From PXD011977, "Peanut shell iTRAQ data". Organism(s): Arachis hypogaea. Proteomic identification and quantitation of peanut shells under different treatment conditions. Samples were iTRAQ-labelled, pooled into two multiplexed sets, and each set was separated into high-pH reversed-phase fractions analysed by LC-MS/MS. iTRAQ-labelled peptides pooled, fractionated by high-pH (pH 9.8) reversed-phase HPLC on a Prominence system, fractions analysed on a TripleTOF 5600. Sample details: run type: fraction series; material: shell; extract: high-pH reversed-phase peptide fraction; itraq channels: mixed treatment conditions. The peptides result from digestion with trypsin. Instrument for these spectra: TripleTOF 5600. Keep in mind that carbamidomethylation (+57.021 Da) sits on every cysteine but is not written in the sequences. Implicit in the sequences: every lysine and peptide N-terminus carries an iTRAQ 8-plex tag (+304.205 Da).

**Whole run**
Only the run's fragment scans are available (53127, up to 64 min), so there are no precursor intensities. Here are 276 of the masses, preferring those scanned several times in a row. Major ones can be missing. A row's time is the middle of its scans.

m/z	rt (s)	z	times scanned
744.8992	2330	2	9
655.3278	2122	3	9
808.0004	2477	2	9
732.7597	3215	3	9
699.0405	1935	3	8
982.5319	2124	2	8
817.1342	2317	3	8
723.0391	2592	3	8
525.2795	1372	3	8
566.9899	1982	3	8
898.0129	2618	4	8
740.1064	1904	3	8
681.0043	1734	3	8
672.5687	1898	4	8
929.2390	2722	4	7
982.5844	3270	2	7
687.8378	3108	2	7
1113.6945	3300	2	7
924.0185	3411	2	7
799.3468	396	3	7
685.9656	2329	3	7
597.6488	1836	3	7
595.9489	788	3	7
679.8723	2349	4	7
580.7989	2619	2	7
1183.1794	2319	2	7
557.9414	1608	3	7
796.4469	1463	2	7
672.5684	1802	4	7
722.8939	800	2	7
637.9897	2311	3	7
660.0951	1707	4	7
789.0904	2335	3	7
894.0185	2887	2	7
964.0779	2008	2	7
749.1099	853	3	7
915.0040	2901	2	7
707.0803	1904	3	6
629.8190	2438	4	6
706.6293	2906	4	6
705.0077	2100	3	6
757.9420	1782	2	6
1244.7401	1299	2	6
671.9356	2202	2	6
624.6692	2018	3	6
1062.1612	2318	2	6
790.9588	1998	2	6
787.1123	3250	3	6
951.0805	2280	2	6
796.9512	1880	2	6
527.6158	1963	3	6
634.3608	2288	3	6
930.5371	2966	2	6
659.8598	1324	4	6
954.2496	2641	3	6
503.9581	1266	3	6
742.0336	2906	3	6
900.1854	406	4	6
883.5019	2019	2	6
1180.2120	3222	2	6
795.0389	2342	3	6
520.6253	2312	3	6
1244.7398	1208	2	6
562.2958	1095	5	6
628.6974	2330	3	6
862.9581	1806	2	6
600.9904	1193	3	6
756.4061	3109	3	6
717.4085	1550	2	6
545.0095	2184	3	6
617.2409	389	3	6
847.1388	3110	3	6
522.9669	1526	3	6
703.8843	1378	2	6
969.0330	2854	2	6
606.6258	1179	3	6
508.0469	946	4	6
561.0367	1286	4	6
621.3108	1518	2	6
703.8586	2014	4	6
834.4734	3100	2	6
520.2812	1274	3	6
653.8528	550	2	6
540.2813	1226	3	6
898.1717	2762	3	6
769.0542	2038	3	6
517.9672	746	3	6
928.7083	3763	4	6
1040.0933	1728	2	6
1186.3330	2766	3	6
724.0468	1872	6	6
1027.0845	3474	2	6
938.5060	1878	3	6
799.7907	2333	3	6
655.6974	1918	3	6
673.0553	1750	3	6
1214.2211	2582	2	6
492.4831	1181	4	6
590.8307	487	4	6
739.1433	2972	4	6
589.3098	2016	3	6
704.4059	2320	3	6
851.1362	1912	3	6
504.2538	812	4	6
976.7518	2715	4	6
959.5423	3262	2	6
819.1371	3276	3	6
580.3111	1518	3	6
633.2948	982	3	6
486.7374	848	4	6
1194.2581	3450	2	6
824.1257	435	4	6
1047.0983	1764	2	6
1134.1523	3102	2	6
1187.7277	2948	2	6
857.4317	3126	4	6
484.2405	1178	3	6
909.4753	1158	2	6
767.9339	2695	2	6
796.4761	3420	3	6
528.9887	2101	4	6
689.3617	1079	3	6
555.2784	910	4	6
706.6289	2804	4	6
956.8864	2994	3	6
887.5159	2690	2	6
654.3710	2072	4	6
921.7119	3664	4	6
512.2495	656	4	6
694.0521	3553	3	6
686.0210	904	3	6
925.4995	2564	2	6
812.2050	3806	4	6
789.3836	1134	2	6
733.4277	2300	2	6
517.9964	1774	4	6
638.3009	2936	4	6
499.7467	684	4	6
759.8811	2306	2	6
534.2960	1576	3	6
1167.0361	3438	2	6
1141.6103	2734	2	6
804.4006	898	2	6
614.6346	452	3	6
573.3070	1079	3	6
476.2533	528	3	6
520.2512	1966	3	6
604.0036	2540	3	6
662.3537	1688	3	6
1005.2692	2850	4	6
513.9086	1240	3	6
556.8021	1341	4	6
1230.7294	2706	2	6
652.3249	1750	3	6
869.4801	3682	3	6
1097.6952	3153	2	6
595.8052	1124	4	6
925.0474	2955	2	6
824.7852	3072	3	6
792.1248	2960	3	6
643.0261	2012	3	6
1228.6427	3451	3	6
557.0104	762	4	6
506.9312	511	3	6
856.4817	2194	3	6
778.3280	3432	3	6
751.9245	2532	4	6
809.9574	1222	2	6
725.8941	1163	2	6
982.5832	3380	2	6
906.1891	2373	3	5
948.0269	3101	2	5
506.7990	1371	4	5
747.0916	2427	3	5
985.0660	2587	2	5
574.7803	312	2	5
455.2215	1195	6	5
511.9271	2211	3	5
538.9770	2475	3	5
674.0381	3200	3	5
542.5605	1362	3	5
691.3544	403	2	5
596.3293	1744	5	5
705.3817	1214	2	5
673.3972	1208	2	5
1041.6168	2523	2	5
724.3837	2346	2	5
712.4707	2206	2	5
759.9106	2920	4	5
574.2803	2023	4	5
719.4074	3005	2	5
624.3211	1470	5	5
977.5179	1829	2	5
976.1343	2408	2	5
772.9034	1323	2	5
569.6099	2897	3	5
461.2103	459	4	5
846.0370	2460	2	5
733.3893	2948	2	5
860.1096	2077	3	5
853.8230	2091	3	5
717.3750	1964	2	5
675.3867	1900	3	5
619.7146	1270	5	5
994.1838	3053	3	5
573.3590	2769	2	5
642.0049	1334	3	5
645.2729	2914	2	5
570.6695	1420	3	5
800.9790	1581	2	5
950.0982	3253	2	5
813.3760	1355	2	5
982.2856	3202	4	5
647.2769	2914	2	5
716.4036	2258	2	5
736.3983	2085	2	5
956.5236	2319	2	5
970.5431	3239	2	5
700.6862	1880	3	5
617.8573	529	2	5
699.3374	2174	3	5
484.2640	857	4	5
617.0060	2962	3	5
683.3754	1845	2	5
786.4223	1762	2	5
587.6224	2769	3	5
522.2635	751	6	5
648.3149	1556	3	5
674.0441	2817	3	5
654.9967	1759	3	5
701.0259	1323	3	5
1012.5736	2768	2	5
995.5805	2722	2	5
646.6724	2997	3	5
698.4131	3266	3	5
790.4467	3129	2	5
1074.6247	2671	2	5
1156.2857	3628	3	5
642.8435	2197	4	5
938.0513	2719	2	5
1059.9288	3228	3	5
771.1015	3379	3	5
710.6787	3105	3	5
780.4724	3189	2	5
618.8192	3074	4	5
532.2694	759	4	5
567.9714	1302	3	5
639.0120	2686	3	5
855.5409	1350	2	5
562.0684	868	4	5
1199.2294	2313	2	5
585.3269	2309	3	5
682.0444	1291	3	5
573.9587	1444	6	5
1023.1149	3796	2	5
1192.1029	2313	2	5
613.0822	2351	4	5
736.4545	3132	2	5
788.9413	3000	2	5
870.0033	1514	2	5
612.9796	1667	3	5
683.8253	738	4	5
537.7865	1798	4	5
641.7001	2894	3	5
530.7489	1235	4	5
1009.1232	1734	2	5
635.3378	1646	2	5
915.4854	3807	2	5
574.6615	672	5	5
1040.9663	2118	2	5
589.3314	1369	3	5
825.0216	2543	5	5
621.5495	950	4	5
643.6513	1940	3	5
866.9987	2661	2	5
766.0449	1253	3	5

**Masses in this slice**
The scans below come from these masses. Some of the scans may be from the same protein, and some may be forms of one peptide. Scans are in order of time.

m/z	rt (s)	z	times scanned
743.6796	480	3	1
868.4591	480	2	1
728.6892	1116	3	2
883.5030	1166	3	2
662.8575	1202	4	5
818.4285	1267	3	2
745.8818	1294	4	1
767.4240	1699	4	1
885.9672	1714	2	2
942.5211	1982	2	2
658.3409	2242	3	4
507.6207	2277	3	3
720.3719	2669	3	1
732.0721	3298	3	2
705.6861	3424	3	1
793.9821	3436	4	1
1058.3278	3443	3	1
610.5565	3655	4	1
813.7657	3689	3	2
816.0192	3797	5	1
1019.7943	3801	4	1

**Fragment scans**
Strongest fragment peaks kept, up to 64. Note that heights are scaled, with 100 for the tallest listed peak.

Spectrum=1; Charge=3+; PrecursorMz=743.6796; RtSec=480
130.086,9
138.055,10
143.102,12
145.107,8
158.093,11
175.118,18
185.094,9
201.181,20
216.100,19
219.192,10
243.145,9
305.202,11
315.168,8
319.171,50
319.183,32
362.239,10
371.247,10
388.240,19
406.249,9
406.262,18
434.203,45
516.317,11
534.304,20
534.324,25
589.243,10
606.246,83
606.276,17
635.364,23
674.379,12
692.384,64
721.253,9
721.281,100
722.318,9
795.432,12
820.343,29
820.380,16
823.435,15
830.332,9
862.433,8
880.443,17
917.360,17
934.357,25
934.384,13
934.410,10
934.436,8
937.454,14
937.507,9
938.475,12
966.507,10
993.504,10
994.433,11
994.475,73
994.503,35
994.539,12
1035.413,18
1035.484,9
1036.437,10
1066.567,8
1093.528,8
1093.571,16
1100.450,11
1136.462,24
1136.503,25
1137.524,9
Potential peptides:
- TQTGMGGGVTTNVDGDDSGR (prob. 99%)
Assigned peaks:
175.118 y1 +R
319.171 y3 +SG
434.203 y4 +D
606.246 y6 +GD
721.281 y7 +D
820.343 y8 +V
934.384 y9 +N
1035.413 y10 +T
1136.462 y11 +T
406.262 b1 +T
534.324 b2 +Q
635.364 b3 +T
692.384 b4 +G
823.435 b5 +M
880.443 b6 +G
937.454 b7 +G
994.503 b8 +G
1093.571 b9 +V
158.093 y1-NH3
917.360 y9-NH3
516.317 b2-H2O
674.379 b4-H2O
862.433 b6-H2O
795.432 a5

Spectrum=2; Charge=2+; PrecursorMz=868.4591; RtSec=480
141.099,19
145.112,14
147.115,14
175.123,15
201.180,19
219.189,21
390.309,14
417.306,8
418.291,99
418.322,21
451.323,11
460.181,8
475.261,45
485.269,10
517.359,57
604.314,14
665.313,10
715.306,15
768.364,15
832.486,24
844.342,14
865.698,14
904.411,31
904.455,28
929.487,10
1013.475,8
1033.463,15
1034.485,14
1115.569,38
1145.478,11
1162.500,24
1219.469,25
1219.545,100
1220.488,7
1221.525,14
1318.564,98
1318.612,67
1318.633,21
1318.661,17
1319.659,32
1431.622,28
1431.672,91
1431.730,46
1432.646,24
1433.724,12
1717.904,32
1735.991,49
Potential peptides:
- IVGEEHYETAQR (prob. 99%)
Assigned peaks:
475.261 y4
604.314 y5 +E
904.411 y7 +HY
1033.463 y8 +E
1162.500 y9 +E
1219.545 y10 +G
1318.612 y11 +V
418.291 b1 +I
517.359 b2 +V
832.486 b5 +GEE
485.269 b6++ +H
1433.724 b10
1145.478 y9-NH3
390.309 a1

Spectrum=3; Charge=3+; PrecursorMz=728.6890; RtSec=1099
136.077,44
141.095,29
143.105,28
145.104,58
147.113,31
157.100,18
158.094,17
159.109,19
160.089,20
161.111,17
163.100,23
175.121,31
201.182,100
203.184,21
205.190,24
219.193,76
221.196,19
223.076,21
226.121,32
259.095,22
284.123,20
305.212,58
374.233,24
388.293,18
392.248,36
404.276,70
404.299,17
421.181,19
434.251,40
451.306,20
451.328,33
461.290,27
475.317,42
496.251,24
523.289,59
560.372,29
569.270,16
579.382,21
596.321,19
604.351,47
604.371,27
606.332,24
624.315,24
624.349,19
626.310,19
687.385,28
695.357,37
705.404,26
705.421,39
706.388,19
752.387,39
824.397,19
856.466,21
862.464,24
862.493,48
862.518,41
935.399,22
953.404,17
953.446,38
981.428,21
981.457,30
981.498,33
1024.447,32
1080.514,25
Potential peptides:
- VAETPQETAEEAQSYAR (prob. 99%)
Assigned peaks:
175.121 y1 +R
496.251 y4 +SYA
624.315 y5 +Q
695.357 y6 +A
824.397 y7 +E
953.446 y8 +E
404.276 b1 +V
475.317 b2 +A
604.371 b3 +E
705.404 b4 +T
158.094 y1-NH3
687.385 b4-H2O
136.077 imm. Y

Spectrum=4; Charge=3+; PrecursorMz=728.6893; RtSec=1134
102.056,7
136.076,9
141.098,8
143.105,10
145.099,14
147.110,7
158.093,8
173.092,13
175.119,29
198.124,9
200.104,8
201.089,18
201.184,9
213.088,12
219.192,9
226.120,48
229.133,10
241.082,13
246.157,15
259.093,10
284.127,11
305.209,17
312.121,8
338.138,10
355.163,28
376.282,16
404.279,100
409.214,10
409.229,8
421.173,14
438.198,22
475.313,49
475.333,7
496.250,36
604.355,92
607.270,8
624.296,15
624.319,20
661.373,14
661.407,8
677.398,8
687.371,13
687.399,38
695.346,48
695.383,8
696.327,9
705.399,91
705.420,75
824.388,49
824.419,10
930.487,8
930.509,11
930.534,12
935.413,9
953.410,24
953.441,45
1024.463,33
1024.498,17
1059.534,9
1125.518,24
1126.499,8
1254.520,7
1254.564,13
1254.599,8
Same precursor as scan 3. Recurring here: scan 3's b2, b4, y1, y4, y5, y6, y7 and y8.
Potential peptides:
- VAETPQETAEEAQSYAR (prob. 99%)
Assigned peaks:
175.119 y1 +R
246.157 y2 +A
409.214 y3 +Y
496.250 y4 +S
624.319 y5 +Q
695.346 y6 +A
824.388 y7 +E
953.441 y8 +E
1024.463 y9 +A
1125.518 y10 +T
1254.564 y11 +E
404.279 b1 +V
475.313 b2 +A
604.355 b3 +E
705.399 b4 +T
930.509 b6 +PQ
158.093 y1-NH3
229.133 y2-NH3
935.413 y8-H2O
687.399 b4-H2O
376.282 a1
173.092 TA internal
198.124 PQ-CO internal
200.104 AQ internal
226.120 PQ internal
241.082 EE-H2O internal
259.093 EE internal
102.056 imm. E
136.076 imm. Y
305.209 cleaved tag

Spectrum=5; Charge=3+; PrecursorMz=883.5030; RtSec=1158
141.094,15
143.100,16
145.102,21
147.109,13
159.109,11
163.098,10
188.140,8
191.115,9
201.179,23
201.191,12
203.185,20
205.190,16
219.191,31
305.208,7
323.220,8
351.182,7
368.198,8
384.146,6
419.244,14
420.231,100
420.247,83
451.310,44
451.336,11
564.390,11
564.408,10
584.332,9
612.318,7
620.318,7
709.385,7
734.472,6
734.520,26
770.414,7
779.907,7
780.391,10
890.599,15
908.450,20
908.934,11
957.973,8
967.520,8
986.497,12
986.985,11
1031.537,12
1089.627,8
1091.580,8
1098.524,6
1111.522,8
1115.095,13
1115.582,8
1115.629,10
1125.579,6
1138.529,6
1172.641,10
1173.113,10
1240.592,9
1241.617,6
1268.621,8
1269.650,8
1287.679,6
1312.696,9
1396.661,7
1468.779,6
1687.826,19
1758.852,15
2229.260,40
Potential peptides:
- DPNRPFPTGQGSEAGVGLLK (prob. 99%)
Assigned peaks:
451.310 y1 +K
564.408 y2 +L
734.520 y4 +GL
890.599 y6 +GV
2229.260 y19
420.247 b1 +D
1031.537 b6
779.907 b12++
1687.826 b13 +E
1758.852 b14 +A
908.450 b15++ +G
957.973 b16++ +V
986.497 b17++ +G
770.414 b4-NH3
1269.650 b9-NH3

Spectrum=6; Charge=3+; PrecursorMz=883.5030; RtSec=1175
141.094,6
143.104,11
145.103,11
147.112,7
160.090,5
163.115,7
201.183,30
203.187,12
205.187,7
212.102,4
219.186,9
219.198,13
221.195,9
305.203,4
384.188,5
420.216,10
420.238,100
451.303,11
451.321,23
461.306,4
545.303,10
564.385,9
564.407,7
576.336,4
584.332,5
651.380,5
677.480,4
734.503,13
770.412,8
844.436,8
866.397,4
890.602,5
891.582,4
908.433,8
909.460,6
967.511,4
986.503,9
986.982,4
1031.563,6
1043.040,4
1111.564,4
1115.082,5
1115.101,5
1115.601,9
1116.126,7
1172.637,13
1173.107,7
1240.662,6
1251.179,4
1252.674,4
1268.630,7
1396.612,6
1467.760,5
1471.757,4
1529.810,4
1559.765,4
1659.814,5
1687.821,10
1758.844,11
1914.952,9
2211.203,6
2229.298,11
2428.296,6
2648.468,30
Same precursor as scan 5 and at about the same time. The peaks in common include that scan's b13, b14, b15++, b17++, y1, y2, y4 and y6.
Potential peptides:
- DPNRPFPTGQGSEAGVGLLK (prob. 99%)
Assigned peaks:
451.321 y1 +K
564.407 y2 +L
677.480 y3 +L
734.503 y4 +G
890.602 y6 +GV
1115.101 y19++
420.238 b1 +D
1031.563 b6
1471.757 b11
1687.821 b13 +SE
844.436 b13++
1758.844 b14 +A
908.433 b15++ +G
1914.952 b16 +V
986.503 b17++ +G
1043.040 b18++ +L
2211.203 y19-H2O
770.412 b4-NH3
1111.564 b7-NH3
2648.468 parent
212.102 PN internal
384.188 PTGQ internal
1115.601 y19++ isotope

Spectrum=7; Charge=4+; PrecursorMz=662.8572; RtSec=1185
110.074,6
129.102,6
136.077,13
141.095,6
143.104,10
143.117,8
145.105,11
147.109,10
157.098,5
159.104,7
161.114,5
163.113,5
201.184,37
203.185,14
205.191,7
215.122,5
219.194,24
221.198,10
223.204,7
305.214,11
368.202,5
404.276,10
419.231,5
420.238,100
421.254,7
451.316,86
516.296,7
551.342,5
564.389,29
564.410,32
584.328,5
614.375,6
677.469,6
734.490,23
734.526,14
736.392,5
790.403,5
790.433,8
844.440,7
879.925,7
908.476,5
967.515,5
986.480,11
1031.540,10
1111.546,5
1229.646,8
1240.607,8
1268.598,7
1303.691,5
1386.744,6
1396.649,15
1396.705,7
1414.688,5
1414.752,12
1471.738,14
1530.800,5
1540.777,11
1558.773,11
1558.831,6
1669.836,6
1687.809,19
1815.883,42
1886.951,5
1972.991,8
Same neutral mass as scan 5, at another charge and at about the same time. The peaks in common include that scan's b1, b6, b13, b17++, y1 and y2.
Potential peptides:
- DPNRPFPTGQGSEAGVGLLK (prob. 99%)
Assigned peaks:
451.316 y1 +K
564.410 y2 +L
677.469 y3 +L
734.490 y4 +G
420.238 b1 +D
1031.540 b6
1229.646 b8 +PT
1414.752 b10 +GQ
1471.738 b11 +G
736.392 b11++
1558.773 b12 +S
1687.809 b13 +E
879.925 b14++ +A
1815.883 b15 +G
986.480 b17++ +VG
1396.705 b10-H2O
1540.777 b12-H2O
1669.836 b13-H2O
368.202 PNR internal

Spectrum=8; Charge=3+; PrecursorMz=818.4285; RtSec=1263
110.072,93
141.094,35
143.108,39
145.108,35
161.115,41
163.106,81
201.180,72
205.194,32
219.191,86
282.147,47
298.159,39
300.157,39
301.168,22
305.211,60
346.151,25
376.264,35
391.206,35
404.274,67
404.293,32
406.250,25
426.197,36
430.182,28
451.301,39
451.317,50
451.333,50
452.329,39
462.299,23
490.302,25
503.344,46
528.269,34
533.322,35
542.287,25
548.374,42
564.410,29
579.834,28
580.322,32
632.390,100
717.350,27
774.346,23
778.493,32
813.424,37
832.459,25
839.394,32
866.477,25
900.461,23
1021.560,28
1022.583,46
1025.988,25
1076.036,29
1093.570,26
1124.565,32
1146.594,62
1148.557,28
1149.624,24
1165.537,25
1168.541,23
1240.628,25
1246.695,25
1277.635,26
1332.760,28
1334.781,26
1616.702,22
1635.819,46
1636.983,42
Potential peptides:
- VVEFSEENGHGGEDVLK (prob. 99%)
Assigned peaks:
451.317 y1 +K
564.410 y2 +L
778.493 y4 +DV
1021.560 y7 +GGE
579.834 y8++ +H
404.274 b1 +V
503.344 b2 +V
632.390 b3 +E
866.477 b5 +FS
1124.565 b7 +EE
1277.635 b9-H2O
110.072 imm. H
305.211 cleaved tag

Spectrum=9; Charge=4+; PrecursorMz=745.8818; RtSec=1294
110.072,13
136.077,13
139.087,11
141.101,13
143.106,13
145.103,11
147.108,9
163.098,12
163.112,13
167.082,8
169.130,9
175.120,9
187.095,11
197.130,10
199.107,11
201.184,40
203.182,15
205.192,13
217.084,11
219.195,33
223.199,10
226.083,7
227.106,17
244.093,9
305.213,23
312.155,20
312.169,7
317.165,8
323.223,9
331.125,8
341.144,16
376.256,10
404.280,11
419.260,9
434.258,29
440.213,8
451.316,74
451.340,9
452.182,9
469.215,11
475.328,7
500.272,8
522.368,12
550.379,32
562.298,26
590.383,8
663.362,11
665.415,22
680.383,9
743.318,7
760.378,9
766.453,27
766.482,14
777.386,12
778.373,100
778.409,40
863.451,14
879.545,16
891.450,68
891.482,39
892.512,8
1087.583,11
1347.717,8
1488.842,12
Potential peptides:
- EQTDLPVDQSESPENQLTDVK (prob. 99%)
Assigned peaks:
451.316 y1 +K
550.379 y2 +V
665.415 y3 +D
766.453 y4 +T
879.545 y5 +L
1347.717 y9
434.258 b1 +E
663.362 b3 +QT
778.373 b4 +D
891.482 b5 +L
1087.583 b7 +PV
760.378 b4-H2O
312.155 PVD internal
331.125 DQS internal
341.144 PEN internal
440.213 PVDQ internal
305.213 cleaved tag

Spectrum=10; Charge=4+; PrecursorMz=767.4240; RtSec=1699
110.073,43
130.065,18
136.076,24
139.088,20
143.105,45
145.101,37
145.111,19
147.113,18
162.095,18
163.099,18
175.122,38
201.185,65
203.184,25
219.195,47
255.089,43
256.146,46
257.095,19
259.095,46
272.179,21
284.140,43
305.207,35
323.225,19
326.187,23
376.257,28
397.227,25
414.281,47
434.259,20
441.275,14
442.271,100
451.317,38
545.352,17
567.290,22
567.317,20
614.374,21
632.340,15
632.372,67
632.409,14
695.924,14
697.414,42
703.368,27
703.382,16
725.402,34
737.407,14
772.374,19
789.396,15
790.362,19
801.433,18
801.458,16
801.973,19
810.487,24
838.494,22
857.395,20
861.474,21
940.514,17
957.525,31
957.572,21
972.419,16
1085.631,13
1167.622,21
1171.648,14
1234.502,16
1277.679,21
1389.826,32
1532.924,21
Potential peptides:
- HPWIVDDNIAPDKPLDSAVLSR (prob. 90%)
Assigned peaks:
175.122 y1 +R
632.372 y6
957.525 y9 +PLD
1389.826 y10 +K
801.458 y12++ +PD
1171.648 y19++
442.271 b1 +H
725.402 b3 +PW
838.494 b4 +I
1167.622 b7 +VDD
614.374 y6-H2O
940.514 y9-NH3
414.281 a1
697.414 a3
810.487 a4
110.073 imm. H

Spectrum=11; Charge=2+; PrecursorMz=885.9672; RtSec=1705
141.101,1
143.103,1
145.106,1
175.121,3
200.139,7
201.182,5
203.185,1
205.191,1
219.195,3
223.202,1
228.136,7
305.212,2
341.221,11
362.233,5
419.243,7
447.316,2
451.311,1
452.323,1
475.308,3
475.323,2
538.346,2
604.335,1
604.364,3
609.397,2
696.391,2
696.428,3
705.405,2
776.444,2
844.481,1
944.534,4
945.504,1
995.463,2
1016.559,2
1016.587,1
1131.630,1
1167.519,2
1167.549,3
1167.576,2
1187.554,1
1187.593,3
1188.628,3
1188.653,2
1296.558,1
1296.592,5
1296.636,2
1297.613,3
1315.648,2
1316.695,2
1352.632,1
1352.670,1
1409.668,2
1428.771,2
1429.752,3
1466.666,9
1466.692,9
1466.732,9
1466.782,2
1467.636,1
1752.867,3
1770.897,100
Potential peptides:
- GIETATTMQDLMR (prob. 90%)
Assigned peaks:
175.121 y1 +R
419.243 y3 +LM
995.463 y8
1167.549 y10 +TA
1296.592 y11 +E
1409.668 y12 +I
362.233 b1 +G
475.323 b2 +I
604.364 b3 +E
705.405 b4 +T
776.444 b5 +A
1352.670 b10
447.316 a2
1770.897 parent
305.212 cleaved tag

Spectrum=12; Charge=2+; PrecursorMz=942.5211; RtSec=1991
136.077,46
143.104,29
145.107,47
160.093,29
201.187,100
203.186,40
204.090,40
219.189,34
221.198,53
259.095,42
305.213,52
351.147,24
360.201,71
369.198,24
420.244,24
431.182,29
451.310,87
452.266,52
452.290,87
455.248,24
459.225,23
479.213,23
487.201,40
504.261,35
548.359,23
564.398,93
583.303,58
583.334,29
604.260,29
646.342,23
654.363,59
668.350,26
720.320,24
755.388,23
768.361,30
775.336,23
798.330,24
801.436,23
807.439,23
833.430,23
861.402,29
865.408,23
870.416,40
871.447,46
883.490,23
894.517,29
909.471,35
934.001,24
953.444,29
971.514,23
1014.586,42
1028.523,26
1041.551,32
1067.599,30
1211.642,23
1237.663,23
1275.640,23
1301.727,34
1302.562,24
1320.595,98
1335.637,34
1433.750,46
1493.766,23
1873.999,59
Potential peptides:
- FMATDTFSDLK (prob. 95%)
Assigned peaks:
451.310 y1 +K
564.398 y2 +L
1014.586 y6
452.290 b1 +F
654.363 b3 +MA
755.388 b4 +T
870.416 b5 +D
1320.595 b9
953.444 b6-H2O
1302.562 b9-H2O
934.001 parent-NH3++

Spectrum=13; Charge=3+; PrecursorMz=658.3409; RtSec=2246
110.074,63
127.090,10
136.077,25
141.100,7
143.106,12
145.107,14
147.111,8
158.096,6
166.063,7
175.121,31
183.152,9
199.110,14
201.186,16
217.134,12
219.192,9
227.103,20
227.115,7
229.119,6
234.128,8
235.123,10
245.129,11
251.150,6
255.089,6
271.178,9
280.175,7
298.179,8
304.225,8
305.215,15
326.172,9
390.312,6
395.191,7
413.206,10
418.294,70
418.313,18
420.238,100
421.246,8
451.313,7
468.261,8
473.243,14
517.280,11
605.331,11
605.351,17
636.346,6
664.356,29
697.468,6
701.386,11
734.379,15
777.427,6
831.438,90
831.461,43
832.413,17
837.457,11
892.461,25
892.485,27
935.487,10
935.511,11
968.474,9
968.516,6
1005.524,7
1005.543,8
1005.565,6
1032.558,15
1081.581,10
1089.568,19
Potential peptides:
- DPFLDLHPEVSMLR (prob. 99%)
Assigned peaks:
175.121 y1 +R
605.351 y5
734.379 y6 +E
831.438 y7 +P
968.516 y8 +H
1081.581 y9 +L
420.238 b1 +D
664.356 b3 +PF
892.461 b5 +LD
1005.565 b6 +L
271.178 y2-NH3
245.129 y4-NH3++
326.172 PEV internal
413.206 PEVS internal
110.074 imm. H
305.215 cleaved tag

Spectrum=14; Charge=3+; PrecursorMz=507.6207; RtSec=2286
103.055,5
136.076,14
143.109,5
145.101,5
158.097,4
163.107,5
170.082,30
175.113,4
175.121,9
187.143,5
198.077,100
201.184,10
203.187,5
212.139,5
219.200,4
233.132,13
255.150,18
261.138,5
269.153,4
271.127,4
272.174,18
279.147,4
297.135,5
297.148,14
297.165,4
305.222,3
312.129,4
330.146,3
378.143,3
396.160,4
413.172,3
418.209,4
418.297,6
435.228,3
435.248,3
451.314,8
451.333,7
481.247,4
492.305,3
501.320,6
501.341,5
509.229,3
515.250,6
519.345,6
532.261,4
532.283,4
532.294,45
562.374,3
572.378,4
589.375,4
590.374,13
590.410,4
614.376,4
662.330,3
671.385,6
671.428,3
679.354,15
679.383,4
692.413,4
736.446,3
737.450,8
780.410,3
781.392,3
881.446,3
Potential peptides: no peptide assigned

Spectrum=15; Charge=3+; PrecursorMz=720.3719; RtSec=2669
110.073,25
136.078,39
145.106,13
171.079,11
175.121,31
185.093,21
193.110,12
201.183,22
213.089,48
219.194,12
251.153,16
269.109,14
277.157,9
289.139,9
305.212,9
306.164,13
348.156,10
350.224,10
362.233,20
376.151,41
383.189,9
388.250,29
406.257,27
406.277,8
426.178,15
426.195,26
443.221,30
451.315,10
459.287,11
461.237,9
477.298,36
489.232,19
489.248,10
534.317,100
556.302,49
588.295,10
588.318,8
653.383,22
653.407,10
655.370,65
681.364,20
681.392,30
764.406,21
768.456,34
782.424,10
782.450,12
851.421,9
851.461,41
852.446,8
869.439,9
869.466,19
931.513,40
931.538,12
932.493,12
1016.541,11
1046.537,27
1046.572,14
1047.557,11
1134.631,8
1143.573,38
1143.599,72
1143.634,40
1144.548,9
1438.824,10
Potential peptides:
- TAGFTSFPDYLVLHMR (prob. 99%)
Assigned peaks:
175.121 y1 +R
306.164 y2 +M
443.221 y3 +H
556.302 y4 +L
655.370 y5 +V
768.456 y6 +L
931.513 y7 +Y
1046.537 y8 +D
1143.599 y9 +P
406.257 b1 +T
477.298 b2 +A
534.317 b3 +G
681.392 b4 +F
782.424 b5 +T
869.466 b6 +S
1016.541 b7 +F
426.195 y3-NH3
459.287 b2-H2O
851.461 b6-H2O
185.093 PD-CO internal
213.089 PD internal
269.109 HM internal
277.157 YL internal
376.151 PDY internal
489.232 PDYL internal
110.073 imm. H
136.078 imm. Y
305.212 cleaved tag

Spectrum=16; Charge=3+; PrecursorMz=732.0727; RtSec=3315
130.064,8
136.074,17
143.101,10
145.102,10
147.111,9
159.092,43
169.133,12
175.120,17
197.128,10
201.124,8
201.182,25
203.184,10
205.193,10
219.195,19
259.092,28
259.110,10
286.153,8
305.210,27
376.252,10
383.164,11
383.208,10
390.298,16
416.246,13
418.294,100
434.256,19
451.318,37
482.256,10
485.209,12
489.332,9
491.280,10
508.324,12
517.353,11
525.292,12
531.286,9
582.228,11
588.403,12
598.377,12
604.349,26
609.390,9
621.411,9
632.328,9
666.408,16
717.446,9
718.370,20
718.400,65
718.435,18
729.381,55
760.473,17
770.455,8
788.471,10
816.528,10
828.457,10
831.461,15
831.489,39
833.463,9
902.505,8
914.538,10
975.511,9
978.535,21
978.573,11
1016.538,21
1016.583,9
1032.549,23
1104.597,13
Potential peptides:
- EGINIFLAGFVPTENLR (prob. 99%)
Assigned peaks:
175.120 y1 +R
531.286 y4 +ENL
632.328 y5 +T
729.381 y6 +P
828.457 y7 +V
975.511 y8 +F
1032.549 y9 +G
434.256 b1 +E
491.280 b2 +G
604.349 b3 +I
718.400 b4 +N
831.489 b5 +I
978.573 b6 +F
305.210 cleaved tag

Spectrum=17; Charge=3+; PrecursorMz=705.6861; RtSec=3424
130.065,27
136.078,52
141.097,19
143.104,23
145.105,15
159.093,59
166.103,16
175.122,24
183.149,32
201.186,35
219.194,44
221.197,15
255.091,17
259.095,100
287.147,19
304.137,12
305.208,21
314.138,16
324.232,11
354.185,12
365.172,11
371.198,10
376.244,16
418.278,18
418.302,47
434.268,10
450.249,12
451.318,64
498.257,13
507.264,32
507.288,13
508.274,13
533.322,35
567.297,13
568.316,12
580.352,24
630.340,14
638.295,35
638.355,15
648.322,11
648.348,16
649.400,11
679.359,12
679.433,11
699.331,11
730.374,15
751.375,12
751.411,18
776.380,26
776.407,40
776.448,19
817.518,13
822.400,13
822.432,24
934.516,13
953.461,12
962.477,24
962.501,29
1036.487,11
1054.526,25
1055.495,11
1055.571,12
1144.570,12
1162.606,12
Potential peptides:
- LN(deam)DQWVTMALMGGFAR (prob. 99%)
Assigned peaks:
175.122 y1 +R
450.249 y4 +GFA
507.264 y5 +G
638.295 y6 +M
822.432 y8 +AL
953.461 y9 +M
1054.526 y10 +T
418.302 b1 +L
533.322 b2 +N(deam)
648.348 b3 +D
776.407 b4 +Q
962.477 b5 +W
1162.606 b7 +VT
1036.487 y10-H2O
630.340 b3-H2O
159.093 imm. W

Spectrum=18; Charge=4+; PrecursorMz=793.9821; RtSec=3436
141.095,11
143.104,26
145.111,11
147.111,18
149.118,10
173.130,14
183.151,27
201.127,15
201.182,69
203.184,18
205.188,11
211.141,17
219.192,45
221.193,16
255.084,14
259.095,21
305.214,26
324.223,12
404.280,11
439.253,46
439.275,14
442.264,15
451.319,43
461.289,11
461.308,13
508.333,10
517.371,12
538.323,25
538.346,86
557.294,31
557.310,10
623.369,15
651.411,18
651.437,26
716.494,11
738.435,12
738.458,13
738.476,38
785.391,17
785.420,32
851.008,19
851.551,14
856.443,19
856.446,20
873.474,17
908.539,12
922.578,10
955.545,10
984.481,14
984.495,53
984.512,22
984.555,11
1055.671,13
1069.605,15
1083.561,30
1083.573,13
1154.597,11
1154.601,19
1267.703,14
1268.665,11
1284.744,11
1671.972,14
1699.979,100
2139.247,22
Potential peptides:
- HDLDAQVALKPLIDLALSLSK (prob. 99%)
Assigned peaks:
451.319 y1 +K
538.346 y2 +S
651.437 y3 +L
738.458 y4 +S
851.551 y5 +L
922.578 y6 +A
442.264 b1 +H
557.294 b2 +D
785.420 b4 +LD
856.446 b5 +A
984.512 b6 +Q
1083.573 b7 +V
1154.601 b8 +A
1267.703 b9 +L
1699.979 b10 +K
1069.605 b14++
439.253 PLID internal
716.494 VALK internal
305.214 cleaved tag

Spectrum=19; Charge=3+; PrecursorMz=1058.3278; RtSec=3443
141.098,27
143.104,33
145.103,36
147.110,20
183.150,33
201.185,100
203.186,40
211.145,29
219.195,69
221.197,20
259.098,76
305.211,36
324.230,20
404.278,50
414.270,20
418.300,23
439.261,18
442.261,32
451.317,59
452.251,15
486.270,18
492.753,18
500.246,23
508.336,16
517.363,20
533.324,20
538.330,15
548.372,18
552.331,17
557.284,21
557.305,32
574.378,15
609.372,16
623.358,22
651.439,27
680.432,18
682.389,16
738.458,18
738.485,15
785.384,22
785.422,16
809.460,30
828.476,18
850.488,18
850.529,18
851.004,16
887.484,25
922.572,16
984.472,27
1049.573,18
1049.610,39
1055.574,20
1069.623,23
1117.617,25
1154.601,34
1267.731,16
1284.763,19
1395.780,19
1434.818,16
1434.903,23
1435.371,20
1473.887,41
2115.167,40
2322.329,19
The same neutral mass as scan 18, in a different charge state and at about the same time. The peaks in common include scan 18's b2, b4, b8, b14++, y1, y3, y4 and y6.
Potential peptides:
- HDLDAQVALKPLIDLALSLSK (prob. 99%)
Assigned peaks:
451.317 y1 +K
651.439 y3 +LS
738.458 y4 +S
922.572 y6 +AL
1473.887 y11
442.261 b1 +H
557.305 b2 +D
785.422 b4 +LD
492.753 b6++ +AQ
1154.601 b8 +VA
850.488 b10++ +LK
1069.623 b14++
2322.329 b16 +LA
680.432 y10-NH3++
414.270 a1
305.211 cleaved tag

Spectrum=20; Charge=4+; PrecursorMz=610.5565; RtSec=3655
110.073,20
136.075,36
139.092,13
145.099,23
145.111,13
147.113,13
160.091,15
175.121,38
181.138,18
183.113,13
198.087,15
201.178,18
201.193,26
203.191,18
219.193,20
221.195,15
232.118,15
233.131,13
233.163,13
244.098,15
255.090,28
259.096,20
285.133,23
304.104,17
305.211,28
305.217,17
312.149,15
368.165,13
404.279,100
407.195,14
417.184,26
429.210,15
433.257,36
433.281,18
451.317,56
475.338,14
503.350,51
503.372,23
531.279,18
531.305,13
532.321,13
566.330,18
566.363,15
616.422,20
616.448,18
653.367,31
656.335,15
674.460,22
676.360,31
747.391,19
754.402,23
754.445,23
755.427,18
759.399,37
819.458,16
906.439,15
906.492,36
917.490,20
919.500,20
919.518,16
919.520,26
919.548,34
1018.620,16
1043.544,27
Potential peptides:
- QQDALEFFLHFLDQVER (prob. 90%)
Assigned peaks:
175.121 y1 +R
531.279 y4 +QVE
759.399 y6 +LD
1043.544 y8 +HF
676.360 b3 +QQD
747.391 b4 +A
110.073 imm. H
305.211 cleaved tag

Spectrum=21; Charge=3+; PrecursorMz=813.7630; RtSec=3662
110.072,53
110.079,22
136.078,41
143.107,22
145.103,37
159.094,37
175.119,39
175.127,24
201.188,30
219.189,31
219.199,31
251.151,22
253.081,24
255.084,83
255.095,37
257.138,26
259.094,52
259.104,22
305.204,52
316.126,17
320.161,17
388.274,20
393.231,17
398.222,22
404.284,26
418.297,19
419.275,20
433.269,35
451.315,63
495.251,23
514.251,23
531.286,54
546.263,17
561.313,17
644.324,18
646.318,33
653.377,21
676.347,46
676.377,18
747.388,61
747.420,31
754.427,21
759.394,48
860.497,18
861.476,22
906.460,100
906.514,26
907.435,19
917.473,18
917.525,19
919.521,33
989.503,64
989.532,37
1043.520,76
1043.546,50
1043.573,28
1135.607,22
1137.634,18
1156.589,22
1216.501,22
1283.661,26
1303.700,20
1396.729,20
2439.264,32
The same neutral mass as scan 20, in a different charge state and at about the same time. Shared peaks include that scan's b3, b4, y1, y4, y6 and y8.
Potential peptides:
- QQDALEFFLHFLDQVER (prob. 99%)
Assigned peaks:
175.119 y1 +R
531.286 y4 +QVE
646.318 y5 +D
759.394 y6 +L
906.460 y7 +F
1043.520 y8 +H
1156.589 y9 +L
1303.700 y10 +F
433.269 b1 +Q
676.347 b3 +QD
747.388 b4 +A
989.532 b6 +LE
1283.661 b8 +FF
1396.729 b9 +L
514.251 y4-NH3
257.138 y4-H2O++
110.072 imm. H

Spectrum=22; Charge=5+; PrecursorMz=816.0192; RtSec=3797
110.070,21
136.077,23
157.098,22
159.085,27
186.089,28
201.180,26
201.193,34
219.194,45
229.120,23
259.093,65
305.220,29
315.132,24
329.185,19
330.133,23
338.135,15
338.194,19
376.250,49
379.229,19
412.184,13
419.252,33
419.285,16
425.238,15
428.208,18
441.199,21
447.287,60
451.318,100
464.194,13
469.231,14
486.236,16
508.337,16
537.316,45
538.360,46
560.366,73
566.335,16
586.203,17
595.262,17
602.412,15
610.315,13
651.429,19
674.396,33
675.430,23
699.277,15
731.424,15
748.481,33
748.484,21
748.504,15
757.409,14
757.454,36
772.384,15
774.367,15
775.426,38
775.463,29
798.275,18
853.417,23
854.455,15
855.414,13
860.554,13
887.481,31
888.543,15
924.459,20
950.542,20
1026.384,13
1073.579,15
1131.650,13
Potential peptides:
- AAINTLNAGVEEAMNWLLSHMDDPDIDSPISK (prob. 90%)
Assigned peaks:
451.318 y1 +K
538.360 y2 +S
651.429 y3 +I
748.484 y4 +P
950.542 y6 +DS
376.250 b1 +A
447.287 b2 +A
560.366 b3 +I
775.463 b5 +NT
888.543 b6 +L
757.454 b5-H2O
419.285 a2
860.554 a6
441.199 DPDI internal
110.070 imm. H

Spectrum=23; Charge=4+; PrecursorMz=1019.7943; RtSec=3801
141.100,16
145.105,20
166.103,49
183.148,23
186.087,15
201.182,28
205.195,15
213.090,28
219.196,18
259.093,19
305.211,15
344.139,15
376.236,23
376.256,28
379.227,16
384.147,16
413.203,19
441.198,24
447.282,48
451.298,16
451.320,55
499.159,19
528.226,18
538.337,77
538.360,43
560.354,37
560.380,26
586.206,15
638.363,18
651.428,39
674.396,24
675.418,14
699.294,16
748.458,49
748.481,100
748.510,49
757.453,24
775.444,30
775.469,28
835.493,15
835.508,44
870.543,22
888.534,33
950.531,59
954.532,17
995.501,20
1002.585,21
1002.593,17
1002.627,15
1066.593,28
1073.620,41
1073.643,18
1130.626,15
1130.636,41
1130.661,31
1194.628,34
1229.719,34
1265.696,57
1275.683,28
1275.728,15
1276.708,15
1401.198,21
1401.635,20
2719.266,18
Same neutral mass as scan 22, in a different charge state and at about the same time. The peaks in common include that scan's b3, b5, b6, y1, y2, y3, y4 and y6.
Potential peptides:
- AAINTLNAGVEEAMNWLLSHMDDPDIDSPISK (prob. 99%)
Assigned peaks:
451.320 y1 +K
538.360 y2 +S
651.428 y3 +I
748.481 y4 +P
835.508 y5 +S
950.531 y6 +D
1275.728 y9 +PDI
638.363 y9++
376.256 b1 +A
447.282 b2 +A
560.380 b3 +I
775.469 b5 +NT
888.534 b6 +L
1002.585 b7 +N
1073.620 b8 +A
1130.636 b9 +G
1229.719 b10 +V
1401.198 b23++
757.453 b5-H2O
870.543 b6-H2O
186.087 NA internal
259.093 EE internal
413.203 IDSP internal
441.198 DPDI internal
499.159 HMDD internal
528.226 PDIDS internal
305.211 cleaved tag

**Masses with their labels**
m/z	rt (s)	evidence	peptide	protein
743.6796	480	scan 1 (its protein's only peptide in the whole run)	TQTGMGGGVTTNVDGDDSGR	Uncharacterized protein (A0A6B9VAE2) (rests on one peptide)
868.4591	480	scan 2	IVGEEHYETAQR	H(+)-transporting two-sector ATPase (A0A445BUJ9)
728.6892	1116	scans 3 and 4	VAETPQETAEEAQSYAR	ABC transporter E family member (A0A444WV33)
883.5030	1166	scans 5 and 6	DPNRPFPTGQGSEAGVGLLK	Coatomer subunit delta (A0A445BEC7)
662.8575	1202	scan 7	DPNRPFPTGQGSEAGVGLLK	Coatomer subunit delta (A0A445BEC7)
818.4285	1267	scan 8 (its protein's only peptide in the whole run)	VVEFSEENGHGGEDVLK	WEB family protein (A0A445A763) (rests on one peptide)
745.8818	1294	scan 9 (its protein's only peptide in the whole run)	EQTDLPVDQSESPENQLTDVK	Lon protease homolog, mitochondrial (A0A444XK44) (rests on one peptide)
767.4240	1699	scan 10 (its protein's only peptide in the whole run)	HPWIVDDNIAPDKPLDSAVLSR	non-specific serine/threonine protein kinase (A0A445C1I3) (rests on one peptide)
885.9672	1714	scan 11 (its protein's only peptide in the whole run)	GIETATTMQDLMR	Bacterial surface antigen (D15) domain-containing protein (A0A445C564) (rests on one peptide)
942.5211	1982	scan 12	FMATDTFSDLK	Coatomer subunit delta (A0A445BEC7)
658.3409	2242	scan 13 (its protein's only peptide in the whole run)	DPFLDLHPEVSMLR	Uncharacterized protein (A0A445CQH5) (rests on one peptide)
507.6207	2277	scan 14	unknown	-
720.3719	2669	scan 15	TAGFTSFPDYLVLHMR	Ubiquitin carboxyl-terminal hydrolase (A0A445BYR5)
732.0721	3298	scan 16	EGINIFLAGFVPTENLR	ABC transporter E family member (A0A444WV33)
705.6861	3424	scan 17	LN(deam)DQWVTMALMGGFAR	H(+)-transporting two-sector ATPase (A0A445BUJ9)
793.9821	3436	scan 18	HDLDAQVALKPLIDLALSLSK	phosphoglucomutase (alpha-D-glucose-1,6-bisphosphate-dependent) (A0A6B9VF09)
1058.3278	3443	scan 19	HDLDAQVALKPLIDLALSLSK	phosphoglucomutase (alpha-D-glucose-1,6-bisphosphate-dependent) (A0A6B9VF09)
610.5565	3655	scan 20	QQDALEFFLHFLDQVER	Ubiquitin carboxyl-terminal hydrolase (A0A445BYR5)
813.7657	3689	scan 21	QQDALEFFLHFLDQVER	Ubiquitin carboxyl-terminal hydrolase (A0A445BYR5)
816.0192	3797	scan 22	AAINTLNAGVEEAMNWLLSHMDDPDIDSPISK	Ubiquitin carboxyl-terminal hydrolase (A0A445BYR5)
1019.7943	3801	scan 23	AAINTLNAGVEEAMNWLLSHMDDPDIDSPISK	Ubiquitin carboxyl-terminal hydrolase (A0A445BYR5)

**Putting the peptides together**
- Scans 2 and 17: 2 peptides of H(+)-transporting two-sector ATPase (Ahy_A08g038872, A0A445BUJ9). These scans cover residues 379-390 and 513-528 of its 594 residues.
- Scans 3, 4 and 16: 2 peptides of ABC transporter E family member (Ahy_Scaffold1g107279, A0A444WV33). These scans cover residues 307-323 and 333-349 of its 606 residues.
- Scans 5, 6, 7 and 12: 2 peptides of Coatomer subunit delta (Ahy_A09g041969, A0A445BEC7). These scans cover residues 362-381 and 490-500 of its 529 residues.
- Scans 15, 20, 21, 22 and 23: 3 peptides of Ubiquitin carboxyl-terminal hydrolase (Ahy_A08g040170, A0A445BYR5). These scans cover residues 425-441, 554-569 and 645-676 of its 810 residues.